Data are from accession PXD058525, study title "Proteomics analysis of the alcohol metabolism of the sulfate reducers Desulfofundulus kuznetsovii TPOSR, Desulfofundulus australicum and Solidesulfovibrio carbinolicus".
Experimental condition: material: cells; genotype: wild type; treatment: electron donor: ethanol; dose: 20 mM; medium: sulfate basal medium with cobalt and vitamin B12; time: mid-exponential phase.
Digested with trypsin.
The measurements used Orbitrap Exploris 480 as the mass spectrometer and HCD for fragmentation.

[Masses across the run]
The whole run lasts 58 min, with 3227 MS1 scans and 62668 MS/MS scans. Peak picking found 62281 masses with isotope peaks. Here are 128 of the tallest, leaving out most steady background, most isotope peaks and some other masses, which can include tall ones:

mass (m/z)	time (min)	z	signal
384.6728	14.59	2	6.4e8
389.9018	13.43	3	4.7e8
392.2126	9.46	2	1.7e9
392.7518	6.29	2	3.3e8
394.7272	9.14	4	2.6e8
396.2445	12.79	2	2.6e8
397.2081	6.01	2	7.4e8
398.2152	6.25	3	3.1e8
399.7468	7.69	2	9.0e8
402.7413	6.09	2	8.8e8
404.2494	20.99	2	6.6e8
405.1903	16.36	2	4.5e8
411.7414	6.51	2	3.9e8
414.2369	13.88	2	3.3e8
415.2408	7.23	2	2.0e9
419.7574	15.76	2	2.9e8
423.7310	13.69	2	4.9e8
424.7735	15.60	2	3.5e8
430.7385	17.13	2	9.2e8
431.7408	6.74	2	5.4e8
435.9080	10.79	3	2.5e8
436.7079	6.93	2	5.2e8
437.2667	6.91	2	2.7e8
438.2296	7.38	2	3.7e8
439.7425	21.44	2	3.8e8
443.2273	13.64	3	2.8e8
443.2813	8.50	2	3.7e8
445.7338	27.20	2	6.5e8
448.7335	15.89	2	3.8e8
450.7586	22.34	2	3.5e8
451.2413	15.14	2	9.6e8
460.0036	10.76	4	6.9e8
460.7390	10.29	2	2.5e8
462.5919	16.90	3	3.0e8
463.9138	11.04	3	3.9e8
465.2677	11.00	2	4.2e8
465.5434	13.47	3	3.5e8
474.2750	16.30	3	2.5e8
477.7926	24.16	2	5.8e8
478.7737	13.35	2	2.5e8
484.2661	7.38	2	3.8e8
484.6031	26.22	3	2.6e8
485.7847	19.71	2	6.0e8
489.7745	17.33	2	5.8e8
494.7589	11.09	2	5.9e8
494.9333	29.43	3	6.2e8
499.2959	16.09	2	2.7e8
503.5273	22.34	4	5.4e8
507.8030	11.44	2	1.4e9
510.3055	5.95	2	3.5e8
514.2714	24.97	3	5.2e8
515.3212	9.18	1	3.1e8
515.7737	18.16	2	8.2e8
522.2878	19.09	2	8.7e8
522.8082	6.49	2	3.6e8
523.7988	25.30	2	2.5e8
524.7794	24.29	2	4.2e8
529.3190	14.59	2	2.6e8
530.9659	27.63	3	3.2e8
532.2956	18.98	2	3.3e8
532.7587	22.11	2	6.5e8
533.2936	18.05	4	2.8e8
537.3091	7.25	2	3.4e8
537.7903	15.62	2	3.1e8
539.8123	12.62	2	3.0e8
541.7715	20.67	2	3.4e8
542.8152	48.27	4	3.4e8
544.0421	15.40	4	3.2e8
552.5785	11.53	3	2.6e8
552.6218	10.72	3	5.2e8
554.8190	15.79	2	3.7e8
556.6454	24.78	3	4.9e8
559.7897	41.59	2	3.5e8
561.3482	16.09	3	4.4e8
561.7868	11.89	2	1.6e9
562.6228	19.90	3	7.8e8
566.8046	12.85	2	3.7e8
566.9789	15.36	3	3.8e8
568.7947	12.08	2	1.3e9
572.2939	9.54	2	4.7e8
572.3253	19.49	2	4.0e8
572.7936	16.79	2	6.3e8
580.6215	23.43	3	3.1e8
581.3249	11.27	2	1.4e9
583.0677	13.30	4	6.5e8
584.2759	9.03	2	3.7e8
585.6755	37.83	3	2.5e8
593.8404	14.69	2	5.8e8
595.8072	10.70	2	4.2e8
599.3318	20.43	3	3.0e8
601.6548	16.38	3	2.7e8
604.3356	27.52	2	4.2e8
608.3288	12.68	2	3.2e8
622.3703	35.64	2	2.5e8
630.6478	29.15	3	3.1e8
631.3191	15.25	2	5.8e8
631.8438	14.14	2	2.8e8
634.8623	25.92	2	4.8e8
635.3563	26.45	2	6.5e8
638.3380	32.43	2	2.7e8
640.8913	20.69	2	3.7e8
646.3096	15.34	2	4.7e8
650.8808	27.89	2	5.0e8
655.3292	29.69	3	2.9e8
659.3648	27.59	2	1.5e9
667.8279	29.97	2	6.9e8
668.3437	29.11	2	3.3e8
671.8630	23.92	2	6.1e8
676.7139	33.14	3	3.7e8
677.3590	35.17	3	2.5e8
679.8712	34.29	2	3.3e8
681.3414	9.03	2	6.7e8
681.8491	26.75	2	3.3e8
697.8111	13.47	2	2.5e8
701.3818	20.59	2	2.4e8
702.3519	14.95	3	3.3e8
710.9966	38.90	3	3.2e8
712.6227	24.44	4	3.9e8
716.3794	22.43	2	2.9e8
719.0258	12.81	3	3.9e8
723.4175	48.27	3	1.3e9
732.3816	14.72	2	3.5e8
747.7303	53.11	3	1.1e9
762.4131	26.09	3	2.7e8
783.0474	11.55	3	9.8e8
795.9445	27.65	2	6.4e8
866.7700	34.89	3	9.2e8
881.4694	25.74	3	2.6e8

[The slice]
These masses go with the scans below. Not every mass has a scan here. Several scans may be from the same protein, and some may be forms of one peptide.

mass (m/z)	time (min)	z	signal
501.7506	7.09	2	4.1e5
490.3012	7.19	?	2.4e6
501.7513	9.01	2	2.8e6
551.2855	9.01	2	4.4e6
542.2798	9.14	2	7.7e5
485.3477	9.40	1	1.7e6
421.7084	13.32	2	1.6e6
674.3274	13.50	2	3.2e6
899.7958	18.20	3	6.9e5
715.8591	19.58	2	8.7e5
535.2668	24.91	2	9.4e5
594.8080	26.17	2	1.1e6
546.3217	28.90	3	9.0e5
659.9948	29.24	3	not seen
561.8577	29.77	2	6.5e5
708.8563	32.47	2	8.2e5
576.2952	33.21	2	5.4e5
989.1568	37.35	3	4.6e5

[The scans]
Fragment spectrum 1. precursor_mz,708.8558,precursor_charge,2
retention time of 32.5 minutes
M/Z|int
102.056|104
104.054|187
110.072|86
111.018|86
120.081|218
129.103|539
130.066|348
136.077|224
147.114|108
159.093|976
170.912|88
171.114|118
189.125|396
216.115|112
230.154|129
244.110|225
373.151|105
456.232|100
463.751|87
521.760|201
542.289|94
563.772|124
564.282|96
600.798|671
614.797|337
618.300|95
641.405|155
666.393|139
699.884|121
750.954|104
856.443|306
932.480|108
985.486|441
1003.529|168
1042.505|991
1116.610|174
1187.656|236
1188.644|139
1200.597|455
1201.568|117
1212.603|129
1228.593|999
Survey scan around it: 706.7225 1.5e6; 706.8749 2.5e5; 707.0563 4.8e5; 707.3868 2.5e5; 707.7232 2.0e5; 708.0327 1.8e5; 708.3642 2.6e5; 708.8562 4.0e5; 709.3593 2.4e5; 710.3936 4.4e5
Peptide matches:
* MPTRQEIEGWIG (confidence 80%)
Source protein: Thioredoxin family protein (C3Y92_09550, A0A4P6HJR2, Solidesulfovibrio carbinolicus), if the peptide is right
Annotation:
  189.125 y2
  856.443 b7
  985.486 b8
  1042.505 b9
  521.760 b9^2+
  1228.593 b10
  614.797 b10^2+
  171.114 y2-H2O
  1200.597 a10
  216.115 internal GW-CO
  244.110 internal GW
  373.151 internal EGW
  102.056 imm E
  104.054 imm M
  159.093 imm W

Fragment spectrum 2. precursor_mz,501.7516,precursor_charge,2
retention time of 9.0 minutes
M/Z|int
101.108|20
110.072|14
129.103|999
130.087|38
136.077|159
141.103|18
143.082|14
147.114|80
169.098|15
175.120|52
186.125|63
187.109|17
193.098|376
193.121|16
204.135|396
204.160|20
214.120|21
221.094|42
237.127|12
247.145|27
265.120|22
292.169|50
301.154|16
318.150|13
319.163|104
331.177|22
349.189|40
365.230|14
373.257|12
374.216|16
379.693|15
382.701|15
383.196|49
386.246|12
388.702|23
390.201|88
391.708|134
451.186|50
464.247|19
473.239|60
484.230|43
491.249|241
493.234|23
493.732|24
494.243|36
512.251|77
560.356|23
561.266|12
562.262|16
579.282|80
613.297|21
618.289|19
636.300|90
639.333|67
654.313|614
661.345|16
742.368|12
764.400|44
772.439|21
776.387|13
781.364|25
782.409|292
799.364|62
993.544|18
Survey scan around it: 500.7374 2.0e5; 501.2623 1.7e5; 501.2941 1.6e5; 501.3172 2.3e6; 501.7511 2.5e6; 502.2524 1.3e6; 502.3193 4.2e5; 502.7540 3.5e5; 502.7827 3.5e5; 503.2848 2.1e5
Peptide matches:
* GYKYTADGK (confidence 99%)
Source protein: Large ribosomal subunit protein uL24 (rplX, A0A4V0YR37, Solidesulfovibrio carbinolicus)
Annotation:
  147.114 y1
  204.135 y2
  319.163 y3
  390.201 y4
  491.249 y5
  654.313 y6
  782.409 y7
  391.708 y7^2+
  473.239 y8^2+
  221.094 b2
  349.189 b3
  512.251 b4
  613.297 b5
  799.364 b7
  129.103 y1-H2O
  130.087 y1-NH3
  186.125 y2-H2O
  187.109 y2-NH3
  301.154 y3-H2O
  636.300 y6-H2O
  764.400 y7-H2O
  382.701 y7-H2O^2+
  383.196 y7-NH3^2+
  331.177 b3-H2O
  494.243 b4-H2O
  193.098 a2
  493.234 precursor-NH3^2+
  237.127 internal YT-CO
  265.120 internal YT
  292.169 internal YK
  451.186 internal YTAD
  101.108 imm K
  136.077 imm Y
  493.732 precursor-NH3^2+ iso1

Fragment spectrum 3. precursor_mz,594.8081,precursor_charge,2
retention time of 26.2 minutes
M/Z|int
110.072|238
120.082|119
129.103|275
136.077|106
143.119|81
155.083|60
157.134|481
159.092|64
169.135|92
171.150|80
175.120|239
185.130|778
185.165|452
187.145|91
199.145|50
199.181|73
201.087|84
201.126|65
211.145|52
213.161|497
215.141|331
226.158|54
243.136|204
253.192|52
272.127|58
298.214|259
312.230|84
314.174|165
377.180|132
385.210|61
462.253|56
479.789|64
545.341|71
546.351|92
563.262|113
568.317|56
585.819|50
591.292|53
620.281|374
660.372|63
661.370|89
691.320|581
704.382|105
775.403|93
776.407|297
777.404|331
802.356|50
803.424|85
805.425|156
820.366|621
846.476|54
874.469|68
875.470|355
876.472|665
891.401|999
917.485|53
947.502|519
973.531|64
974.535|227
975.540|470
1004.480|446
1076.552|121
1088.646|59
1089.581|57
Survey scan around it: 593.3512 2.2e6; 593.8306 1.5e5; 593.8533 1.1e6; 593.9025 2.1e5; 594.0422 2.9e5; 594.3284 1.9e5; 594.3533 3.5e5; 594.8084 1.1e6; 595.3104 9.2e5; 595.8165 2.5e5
Peptide matches:
* ALLAEAGWSDR (confidence 99%)
Source protein: Peptide-binding protein (C3Y92_03990, A0A4P6HJ31, Solidesulfovibrio carbinolicus)
Annotation:
  175.120 y1
  377.180 y3
  563.262 y4
  620.281 y5
  691.320 y6
  820.366 y7
  891.401 y8
  1004.480 y9
  185.130 b2
  298.214 b3
  802.356 y7-H2O
  157.134 a2
  272.127 internal AEA
  314.174 internal LAE
  385.210 internal LAEA
  159.092 imm W
Probably co-isolated: VLVVDDSALVR (2+), giving b2 213.161, b3 312.230, y5 545.341, y6 660.372, y7 775.403, y8 874.469, y9 973.531

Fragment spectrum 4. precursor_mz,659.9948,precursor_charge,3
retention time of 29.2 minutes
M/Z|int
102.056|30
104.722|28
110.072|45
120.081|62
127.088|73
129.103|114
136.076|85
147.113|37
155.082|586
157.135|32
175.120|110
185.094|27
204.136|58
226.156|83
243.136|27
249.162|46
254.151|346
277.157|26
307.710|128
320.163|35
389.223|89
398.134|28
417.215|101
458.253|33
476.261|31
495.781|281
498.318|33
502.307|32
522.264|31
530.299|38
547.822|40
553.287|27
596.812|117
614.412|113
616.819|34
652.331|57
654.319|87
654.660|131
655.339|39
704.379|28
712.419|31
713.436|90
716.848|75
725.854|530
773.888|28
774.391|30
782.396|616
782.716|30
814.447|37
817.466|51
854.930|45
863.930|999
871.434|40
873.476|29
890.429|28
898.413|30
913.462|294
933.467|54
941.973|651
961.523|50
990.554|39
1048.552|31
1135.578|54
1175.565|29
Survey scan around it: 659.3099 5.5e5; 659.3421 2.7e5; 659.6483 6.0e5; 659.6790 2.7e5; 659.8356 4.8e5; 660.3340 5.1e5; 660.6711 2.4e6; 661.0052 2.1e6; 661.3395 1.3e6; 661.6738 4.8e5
Peptide matches: unidentified
A peptide near this m/z would explain some peaks: PGVYLEESDNFDVALRR (3+), giving b2 155.082, y1 175.120, b3 254.151, b4 417.215, b5 530.299, y5 614.412, y8 990.554

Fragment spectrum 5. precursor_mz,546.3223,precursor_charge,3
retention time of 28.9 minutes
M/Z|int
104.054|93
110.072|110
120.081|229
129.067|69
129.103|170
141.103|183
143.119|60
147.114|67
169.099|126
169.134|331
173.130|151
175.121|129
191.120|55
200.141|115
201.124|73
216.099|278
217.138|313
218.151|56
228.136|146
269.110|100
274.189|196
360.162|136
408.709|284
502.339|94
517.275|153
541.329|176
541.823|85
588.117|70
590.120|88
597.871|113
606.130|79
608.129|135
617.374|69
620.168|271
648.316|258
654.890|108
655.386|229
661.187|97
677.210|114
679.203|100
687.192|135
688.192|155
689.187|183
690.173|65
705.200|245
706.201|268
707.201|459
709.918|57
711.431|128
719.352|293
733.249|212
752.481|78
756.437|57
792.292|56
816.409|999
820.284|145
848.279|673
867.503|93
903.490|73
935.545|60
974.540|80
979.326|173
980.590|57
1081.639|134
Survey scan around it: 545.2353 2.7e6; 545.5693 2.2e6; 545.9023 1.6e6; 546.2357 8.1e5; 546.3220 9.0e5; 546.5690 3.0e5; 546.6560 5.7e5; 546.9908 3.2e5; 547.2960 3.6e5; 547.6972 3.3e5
Peptide matches:
* TNLNITIDHLLGGKK (confidence 90%)
Source protein: Uncharacterized protein (C3Y92_15815, A0A4P6HN01, Solidesulfovibrio carbinolicus)
Annotation:
  147.114 y1
  502.339 y5
  752.481 y7
  867.503 y8
  980.590 y9
  1081.639 y10
  541.329 y10^2+
  597.871 y11^2+
  654.890 y12^2+
  711.431 y13^2+
  216.099 b2
  129.103 y1-H2O
  110.072 imm H

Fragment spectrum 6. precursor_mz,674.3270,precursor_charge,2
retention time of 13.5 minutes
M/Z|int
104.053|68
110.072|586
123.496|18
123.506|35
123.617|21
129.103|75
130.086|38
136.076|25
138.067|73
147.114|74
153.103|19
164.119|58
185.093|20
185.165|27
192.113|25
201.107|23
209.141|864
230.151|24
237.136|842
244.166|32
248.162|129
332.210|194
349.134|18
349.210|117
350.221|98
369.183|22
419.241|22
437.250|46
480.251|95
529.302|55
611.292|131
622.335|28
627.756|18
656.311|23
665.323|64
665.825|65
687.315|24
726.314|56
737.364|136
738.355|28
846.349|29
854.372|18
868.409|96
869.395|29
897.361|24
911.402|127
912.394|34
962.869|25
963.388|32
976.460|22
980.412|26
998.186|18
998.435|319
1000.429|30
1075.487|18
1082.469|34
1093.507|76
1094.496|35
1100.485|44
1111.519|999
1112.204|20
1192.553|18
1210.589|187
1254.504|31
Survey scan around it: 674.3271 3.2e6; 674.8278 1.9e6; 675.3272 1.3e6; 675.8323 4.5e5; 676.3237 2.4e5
Peptide matches:
* HVLSGQDMMTTK (confidence 99%)
Source protein: Peptide-binding protein (C3Y92_03990, A0A4P6HJ31, Solidesulfovibrio carbinolicus)
Annotation:
  147.114 y1
  248.162 y2
  349.210 y3
  480.251 y4
  611.292 y5
  726.314 y6
  854.372 y7
  911.402 y8
  998.435 y9
  1111.519 y10
  1210.589 y11
  237.136 b2
  350.221 b3
  437.250 b4
  622.335 b6
  737.364 b7
  369.183 b7^2+
  868.409 b8
  1100.485 b10
  129.103 y1-H2O
  130.086 y1-NH3
  230.151 y2-H2O
  1093.507 y10-H2O
  1094.496 y10-NH3
  332.210 b3-H2O
  419.241 b4-H2O
  209.141 a2
  665.323 precursor-H2O^2+
  104.053 imm M
  110.072 imm H
  665.825 precursor-H2O^2+ iso1

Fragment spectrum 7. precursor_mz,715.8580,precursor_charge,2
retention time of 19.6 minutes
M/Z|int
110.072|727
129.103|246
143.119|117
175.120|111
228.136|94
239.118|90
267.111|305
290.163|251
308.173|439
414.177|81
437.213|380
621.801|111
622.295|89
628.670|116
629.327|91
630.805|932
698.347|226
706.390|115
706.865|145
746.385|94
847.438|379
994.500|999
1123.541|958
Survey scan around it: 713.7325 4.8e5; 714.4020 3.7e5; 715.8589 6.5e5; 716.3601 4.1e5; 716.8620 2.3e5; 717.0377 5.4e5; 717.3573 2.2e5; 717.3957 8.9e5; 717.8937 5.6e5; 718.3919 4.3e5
Peptide matches:
* GLHEFTDNLQTR (confidence 99%)
Source protein: DUF403 domain-containing protein (C3Y92_13145, A0A4P6HPT7, Solidesulfovibrio carbinolicus)
Annotation:
  175.120 y1
  746.385 y6
  847.438 y7
  994.500 y8
  1123.541 y9
  630.805 y10^2+
  308.173 b3
  437.213 b4
  621.801 y10-H2O^2+
  622.295 y10-NH3^2+
  290.163 b3-H2O
  143.119 a2
  228.136 internal NL
  267.111 internal HE
  414.177 internal HEF
  110.072 imm H

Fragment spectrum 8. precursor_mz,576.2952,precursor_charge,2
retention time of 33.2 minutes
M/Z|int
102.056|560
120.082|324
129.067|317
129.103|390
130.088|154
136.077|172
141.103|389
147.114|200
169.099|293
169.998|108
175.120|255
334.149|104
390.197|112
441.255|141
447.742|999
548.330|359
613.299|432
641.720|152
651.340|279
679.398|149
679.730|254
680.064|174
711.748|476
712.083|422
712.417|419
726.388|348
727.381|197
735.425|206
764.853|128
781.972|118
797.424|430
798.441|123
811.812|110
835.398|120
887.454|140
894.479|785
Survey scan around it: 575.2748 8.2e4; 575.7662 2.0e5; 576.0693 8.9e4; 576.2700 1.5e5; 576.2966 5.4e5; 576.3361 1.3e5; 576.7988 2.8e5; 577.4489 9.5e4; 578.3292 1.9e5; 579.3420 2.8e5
Peptide matches:
* AGEPALGDFFK (confidence 99%)
Source protein: Glycosyl transferase family 2 (C3Y92_18425, A0A4P6HPS2, Solidesulfovibrio carbinolicus)
Annotation:
  147.114 y1
  441.255 y3
  613.299 y5
  726.388 y6
  797.424 y7
  894.479 y8
  447.742 y8^2+
  129.067 b2
  129.103 y1-H2O
  130.088 y1-NH3
  102.056 imm E
  120.082 imm F

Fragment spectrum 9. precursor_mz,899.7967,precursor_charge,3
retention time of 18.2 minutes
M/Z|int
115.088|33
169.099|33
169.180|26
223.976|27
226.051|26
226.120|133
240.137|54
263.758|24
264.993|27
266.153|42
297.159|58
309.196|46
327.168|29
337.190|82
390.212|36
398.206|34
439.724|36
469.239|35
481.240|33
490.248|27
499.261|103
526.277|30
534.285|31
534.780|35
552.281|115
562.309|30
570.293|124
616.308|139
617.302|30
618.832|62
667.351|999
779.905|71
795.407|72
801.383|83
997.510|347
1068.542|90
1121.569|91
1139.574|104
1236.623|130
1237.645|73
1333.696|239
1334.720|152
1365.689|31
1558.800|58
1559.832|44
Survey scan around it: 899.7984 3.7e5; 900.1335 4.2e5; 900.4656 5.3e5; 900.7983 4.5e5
Peptide matches:
* AATPASAPAQTTAPQPPAAPVGQPETGGR (confidence 90%)
Source protein: Peptide-binding protein (C3Y92_03990, A0A4P6HJ31, Solidesulfovibrio carbinolicus)
Annotation:
  390.212 y4
  616.308 y6
  801.383 y8
  997.510 y10
  499.261 y10^2+
  534.780 y11^2+
  618.832 y13^2+
  1333.696 y14
  779.905 y16^2+
  570.293 b7
  667.351 b8
  1068.542 b12
  1139.574 b13
  1236.623 b14
  1558.800 b17
  490.248 y10-H2O^2+
  226.120 b3-H2O
  481.240 b6-H2O
  552.281 b7-H2O
  1121.569 b13-H2O
  115.088 a2
  169.099 internal PA
  240.137 internal APA
  266.153 internal PPA
  297.159 internal PAQ
  327.168 internal PASA
  337.190 internal PPAA
  398.206 internal PAQT

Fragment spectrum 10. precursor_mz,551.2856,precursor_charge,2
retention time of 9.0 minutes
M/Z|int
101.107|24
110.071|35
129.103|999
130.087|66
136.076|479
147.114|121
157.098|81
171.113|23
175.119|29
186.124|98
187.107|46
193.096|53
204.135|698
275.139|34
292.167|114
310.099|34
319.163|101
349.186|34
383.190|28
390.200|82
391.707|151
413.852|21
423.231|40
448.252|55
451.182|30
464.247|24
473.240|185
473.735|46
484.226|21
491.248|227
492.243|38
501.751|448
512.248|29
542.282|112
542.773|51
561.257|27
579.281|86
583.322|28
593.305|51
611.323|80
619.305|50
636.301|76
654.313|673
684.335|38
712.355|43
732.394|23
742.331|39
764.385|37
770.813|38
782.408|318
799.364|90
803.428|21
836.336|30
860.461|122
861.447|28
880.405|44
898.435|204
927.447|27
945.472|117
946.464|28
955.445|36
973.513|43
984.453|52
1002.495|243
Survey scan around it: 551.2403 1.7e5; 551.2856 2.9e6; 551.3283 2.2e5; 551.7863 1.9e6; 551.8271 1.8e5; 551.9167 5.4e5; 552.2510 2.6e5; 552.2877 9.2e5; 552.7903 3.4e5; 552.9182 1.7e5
Relative to scan 2, the neutral mass is about 99.07 Da heavier. The two peak together, so the shorter may have broken off the longer in the ion source. The peaks in common include scan 2's y2, y3, y4, y5, y6, y7, y7^2+ and y8^2+. Moved by the same mass: that scan's b4 to 611.323 (b5 here), b7 to 898.435 (b8 here).
Peptide matches:
* VGYKYTADGK (confidence 99%)
Source protein: Large ribosomal subunit protein uL24 (rplX, A0A4V0YR37, Solidesulfovibrio carbinolicus)
Annotation:
  147.114 y1
  204.135 y2
  319.163 y3
  390.200 y4
  491.248 y5
  654.313 y6
  782.408 y7
  391.707 y7^2+
  945.472 y8
  473.240 y8^2+
  1002.495 y9
  501.751 y9^2+
  157.098 b2
  611.323 b5
  898.435 b8
  130.087 y1-NH3
  186.124 y2-H2O
  187.107 y2-NH3
  636.301 y6-H2O
  383.190 y7-NH3^2+
  129.103 a2
  292.167 a3
  542.282 precursor-H2O^2+
  542.773 precursor-NH3^2+
  349.186 internal GYK
  451.182 internal YTAD
  101.107 imm K
  136.076 imm Y

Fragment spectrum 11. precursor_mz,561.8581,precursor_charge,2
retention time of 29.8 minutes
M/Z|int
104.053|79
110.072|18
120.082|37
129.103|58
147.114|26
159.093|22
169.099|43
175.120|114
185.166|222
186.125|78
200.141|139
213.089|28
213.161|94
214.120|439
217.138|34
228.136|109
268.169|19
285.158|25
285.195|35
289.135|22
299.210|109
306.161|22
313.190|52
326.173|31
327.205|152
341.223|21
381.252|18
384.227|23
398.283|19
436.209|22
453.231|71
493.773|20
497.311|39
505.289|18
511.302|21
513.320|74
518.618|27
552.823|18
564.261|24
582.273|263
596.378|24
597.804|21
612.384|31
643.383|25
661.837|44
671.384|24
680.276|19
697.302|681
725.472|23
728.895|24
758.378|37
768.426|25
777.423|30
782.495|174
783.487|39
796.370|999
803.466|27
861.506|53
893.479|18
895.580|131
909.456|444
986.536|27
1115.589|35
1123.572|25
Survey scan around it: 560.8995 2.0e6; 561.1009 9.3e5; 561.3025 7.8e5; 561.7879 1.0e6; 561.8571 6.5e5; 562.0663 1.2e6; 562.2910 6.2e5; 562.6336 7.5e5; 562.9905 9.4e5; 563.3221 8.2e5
Peptide matches:
* NIIGLVPIQR (confidence 90%)
Source protein: ABC transporter ATP-binding protein (C3Y92_00095, A0A4P6HFM8, Solidesulfovibrio carbinolicus)
Annotation:
  175.120 y1
  513.320 y4
  612.384 y5
  725.472 y6
  782.495 y7
  895.580 y8
  228.136 b2
  341.223 b3
  200.141 a2
Probably co-isolated: GGVIVDEFMR (2+), giving b3 214.120, y2 306.161, b4 327.205, y3 453.231, y4 582.273, y5 697.302, y6 796.370, y7 909.456

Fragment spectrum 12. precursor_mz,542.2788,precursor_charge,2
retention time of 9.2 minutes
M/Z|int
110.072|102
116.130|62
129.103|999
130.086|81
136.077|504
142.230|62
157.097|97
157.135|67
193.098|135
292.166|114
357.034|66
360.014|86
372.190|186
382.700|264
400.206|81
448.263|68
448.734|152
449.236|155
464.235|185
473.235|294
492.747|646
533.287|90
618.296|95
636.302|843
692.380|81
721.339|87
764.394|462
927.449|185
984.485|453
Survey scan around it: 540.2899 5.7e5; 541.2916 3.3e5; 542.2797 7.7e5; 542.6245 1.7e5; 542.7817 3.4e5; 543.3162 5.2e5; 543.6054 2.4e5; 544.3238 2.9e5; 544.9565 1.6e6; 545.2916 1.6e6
Compared with scan 10, this peptide measures about 18.01 Da lighter. Recurring here: scan 10's b2. Shifted by that mass, divided by the ion's charge: that scan's y4 to 372.190, y5 to 473.235, y6 to 636.302, y7 to 764.394, y7^2+ to 382.700.
Peptide matches:
* VGYKYTAD(-18.01)GK (confidence 75%)
* VGYKYT(-18.01)ADGK (confidence 10%)
Too few site-determining ions to place the modification firmly.
Source protein: Large ribosomal subunit protein uL24 (rplX, A0A4V0YR37, Solidesulfovibrio carbinolicus)
Annotation, assuming the first:
  372.190 y4
  473.235 y5
  636.302 y6
  764.394 y7
  382.700 y7^2+
  927.449 y8
  464.235 y8^2+
  984.485 y9
  492.747 y9^2+
  157.097 b2
  448.263 b4
  130.086 y1-NH3
  618.296 y6-H2O
  129.103 a2
  292.166 a3
  136.077 imm Y

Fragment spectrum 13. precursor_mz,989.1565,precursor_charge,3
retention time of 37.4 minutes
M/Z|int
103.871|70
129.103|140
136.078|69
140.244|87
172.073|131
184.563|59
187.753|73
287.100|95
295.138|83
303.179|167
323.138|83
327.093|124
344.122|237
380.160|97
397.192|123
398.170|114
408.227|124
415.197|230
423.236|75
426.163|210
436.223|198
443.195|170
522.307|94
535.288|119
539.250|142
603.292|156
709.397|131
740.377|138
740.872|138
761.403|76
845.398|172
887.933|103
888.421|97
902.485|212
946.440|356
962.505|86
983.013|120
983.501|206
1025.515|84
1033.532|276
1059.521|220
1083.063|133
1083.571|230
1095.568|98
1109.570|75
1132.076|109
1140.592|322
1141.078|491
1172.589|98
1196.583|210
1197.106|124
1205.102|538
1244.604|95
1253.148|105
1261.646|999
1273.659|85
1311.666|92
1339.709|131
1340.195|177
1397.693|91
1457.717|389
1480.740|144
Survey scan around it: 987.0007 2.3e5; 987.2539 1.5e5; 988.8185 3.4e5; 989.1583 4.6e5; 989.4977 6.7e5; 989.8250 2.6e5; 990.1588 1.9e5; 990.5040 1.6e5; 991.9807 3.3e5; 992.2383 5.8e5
Peptide matches:
* NGDGVLEDVTGRPFSFTILTNQGNEQR selected as M+1 (confidence 99%)
Source protein: Peptide-binding protein (C3Y92_03990, A0A4P6HJ31, Solidesulfovibrio carbinolicus)
Annotation:
  303.179 y2
  603.292 y5
  845.398 y7
  946.440 y8
  1059.521 y9
  1273.659 y11
  983.013 y17^2+
  1033.532 y18^2+
  1083.063 y19^2+
  1140.592 y20^2+
  1205.102 y21^2+
  1261.646 y22^2+
  1339.709 y24^2+
  172.073 b2
  287.100 b3
  344.122 b4
  443.195 b5
  1457.717 b14
  415.197 y3-NH3
  1132.076 y20-NH3^2+
  1196.583 y21-NH3^2+
  1253.148 y22-NH3^2+
  327.093 b4-NH3
  426.163 b5-NH3
  539.250 b6-NH3
  887.933 b17-H2O^2+
  888.421 b17-NH3^2+
  1083.571 y19^2+ iso1

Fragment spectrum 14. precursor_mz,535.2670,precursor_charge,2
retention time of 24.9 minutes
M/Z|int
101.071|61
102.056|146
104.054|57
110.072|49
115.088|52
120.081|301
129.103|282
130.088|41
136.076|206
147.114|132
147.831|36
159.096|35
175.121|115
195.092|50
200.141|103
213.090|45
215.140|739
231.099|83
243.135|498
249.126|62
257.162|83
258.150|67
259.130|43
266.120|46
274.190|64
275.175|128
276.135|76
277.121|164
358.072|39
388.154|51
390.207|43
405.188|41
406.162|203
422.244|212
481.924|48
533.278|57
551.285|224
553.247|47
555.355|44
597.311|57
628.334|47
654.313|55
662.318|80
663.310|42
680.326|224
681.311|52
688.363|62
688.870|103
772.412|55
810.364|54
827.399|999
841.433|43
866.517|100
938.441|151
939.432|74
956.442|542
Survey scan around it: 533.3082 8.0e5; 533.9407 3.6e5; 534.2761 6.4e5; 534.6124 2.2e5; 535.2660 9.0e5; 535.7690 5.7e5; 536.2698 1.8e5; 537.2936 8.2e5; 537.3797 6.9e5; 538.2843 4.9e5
Peptide matches:
* IEFEEFQK (confidence 99%)
Source protein: Uncharacterized protein (C3Y92_15815, A0A4P6HN01, Solidesulfovibrio carbinolicus)
Annotation:
  147.114 y1
  275.175 y2
  422.244 y3
  551.285 y4
  680.326 y5
  827.399 y6
  956.442 y7
  243.135 b2
  390.207 b3
  129.103 y1-H2O
  130.088 y1-NH3
  257.162 y2-H2O
  258.150 y2-NH3
  533.278 y4-H2O
  662.318 y5-H2O
  663.310 y5-NH3
  810.364 y6-NH3
  938.441 y7-H2O
  939.432 y7-NH3
  215.140 a2
  249.126 internal EF-CO
  276.135 internal FQ
  277.121 internal EF
  388.154 internal EFE-H2O
  406.162 internal EFE
  101.071 imm Q
  102.056 imm E
  120.081 imm F

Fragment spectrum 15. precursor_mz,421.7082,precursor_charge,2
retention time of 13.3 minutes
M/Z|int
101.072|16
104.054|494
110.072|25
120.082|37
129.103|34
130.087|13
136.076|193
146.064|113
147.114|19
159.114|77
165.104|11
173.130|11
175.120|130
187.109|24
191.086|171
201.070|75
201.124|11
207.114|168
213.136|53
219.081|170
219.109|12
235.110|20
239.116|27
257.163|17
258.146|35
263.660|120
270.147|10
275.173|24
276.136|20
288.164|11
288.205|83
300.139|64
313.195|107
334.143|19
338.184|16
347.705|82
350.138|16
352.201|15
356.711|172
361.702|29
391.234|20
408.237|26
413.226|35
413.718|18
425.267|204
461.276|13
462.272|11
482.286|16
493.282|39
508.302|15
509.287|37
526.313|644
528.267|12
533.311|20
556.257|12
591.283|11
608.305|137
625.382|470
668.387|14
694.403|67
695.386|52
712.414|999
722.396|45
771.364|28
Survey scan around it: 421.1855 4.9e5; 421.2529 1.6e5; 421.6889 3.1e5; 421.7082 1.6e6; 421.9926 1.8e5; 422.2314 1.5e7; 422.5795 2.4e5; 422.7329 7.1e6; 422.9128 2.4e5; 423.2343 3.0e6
Peptide matches:
* AYDAFQK (confidence 90%)
Source protein: Peptide-binding protein (C3Y92_03990, A0A4P6HJ31, Solidesulfovibrio carbinolicus)
Annotation:
  147.114 y1
  275.173 y2
  493.282 y4
  608.305 y5
  235.110 b2
  350.138 b3
  129.103 y1-H2O
  130.087 y1-NH3
  257.163 y2-H2O
  258.146 y2-NH3
  591.283 y5-NH3
  207.114 a2
  101.072 imm Q
  120.082 imm F
  136.076 imm Y

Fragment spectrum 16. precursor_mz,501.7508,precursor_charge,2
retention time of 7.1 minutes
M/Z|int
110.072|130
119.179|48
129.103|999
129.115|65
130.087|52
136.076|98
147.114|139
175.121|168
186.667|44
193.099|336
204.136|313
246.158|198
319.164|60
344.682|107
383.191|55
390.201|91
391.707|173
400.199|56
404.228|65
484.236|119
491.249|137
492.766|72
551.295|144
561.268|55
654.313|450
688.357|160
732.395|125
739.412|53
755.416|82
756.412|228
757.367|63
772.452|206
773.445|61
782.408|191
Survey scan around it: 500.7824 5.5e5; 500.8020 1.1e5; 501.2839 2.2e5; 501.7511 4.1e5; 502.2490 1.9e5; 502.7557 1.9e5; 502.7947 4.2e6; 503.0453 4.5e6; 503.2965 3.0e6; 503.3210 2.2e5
Same precursor as scan 2, but 2 min earlier. The peaks in common include that scan's y1, y2, y3, y4, y5, y6, y7 and y7^2+.
Peptide matches:
* GYKYTADGK (confidence 99%)
Source protein: Large ribosomal subunit protein uL24 (rplX, A0A4V0YR37, Solidesulfovibrio carbinolicus)
Annotation:
  147.114 y1
  204.136 y2
  319.164 y3
  390.201 y4
  491.249 y5
  654.313 y6
  782.408 y7
  391.707 y7^2+
  129.103 y1-H2O
  130.087 y1-NH3
  383.191 y7-NH3^2+
  193.099 a2
  136.076 imm Y

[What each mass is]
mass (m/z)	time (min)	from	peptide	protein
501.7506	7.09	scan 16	GYKYTADGK	rplX
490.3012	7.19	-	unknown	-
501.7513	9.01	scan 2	GYKYTADGK	rplX
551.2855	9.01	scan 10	VGYKYTADGK	rplX
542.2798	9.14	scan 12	VGYKYTAD(-18.01)GK (site uncertain)	rplX
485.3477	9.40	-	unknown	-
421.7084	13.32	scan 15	AYDAFQK	Peptide-binding protein (A0A4P6HJ31)
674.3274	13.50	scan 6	HVLSGQDMMTTK	Peptide-binding protein (A0A4P6HJ31)
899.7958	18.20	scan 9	AATPASAPAQTTAPQPPAAPVGQPETGGR	Peptide-binding protein (A0A4P6HJ31)
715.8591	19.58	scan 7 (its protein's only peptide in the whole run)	GLHEFTDNLQTR	DUF403 domain-containing protein (A0A4P6HPT7) (rests on one peptide)
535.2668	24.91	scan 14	IEFEEFQK	Uncharacterized protein (A0A4P6HN01)
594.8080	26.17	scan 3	ALLAEAGWSDR	Peptide-binding protein (A0A4P6HJ31)
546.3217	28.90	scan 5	TNLNITIDHLLGGKK	Uncharacterized protein (A0A4P6HN01)
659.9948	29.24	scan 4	unknown	-
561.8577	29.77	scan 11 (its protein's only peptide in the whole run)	NIIGLVPIQR	ABC transporter ATP-binding protein (A0A4P6HFM8) (rests on one peptide)
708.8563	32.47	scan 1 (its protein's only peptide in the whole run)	MPTRQEIEGWIG (uncertain)	Thioredoxin family protein (A0A4P6HJR2), if the peptide is right (rests on one peptide)
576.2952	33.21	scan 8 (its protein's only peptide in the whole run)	AGEPALGDFFK	Glycosyl transferase family 2 (A0A4P6HPS2) (rests on one peptide)
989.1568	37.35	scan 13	NGDGVLEDVTGRPFSFTILTNQGNEQR selected as M+1	Peptide-binding protein (A0A4P6HJ31)

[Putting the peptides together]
- Scans 2, 10, 12 and 16: 2 peptides of Large ribosomal subunit protein uL24 (rplX, A0A4V0YR37, Solidesulfovibrio carbinolicus). These scans cover residues 85-94 of its 107 residues.
- Scans 3, 6, 9, 13 and 15: 5 peptides of Peptide-binding protein (C3Y92_03990, A0A4P6HJ31, Solidesulfovibrio carbinolicus). These scans cover residues 31-59, 196-207, 369-406 and 502-508 of its 562 residues.
- Scans 5 and 14: 2 peptides of Uncharacterized protein (C3Y92_15815, A0A4P6HN01, Solidesulfovibrio carbinolicus). These scans cover residues 36-43 and 256-270 of its 303 residues.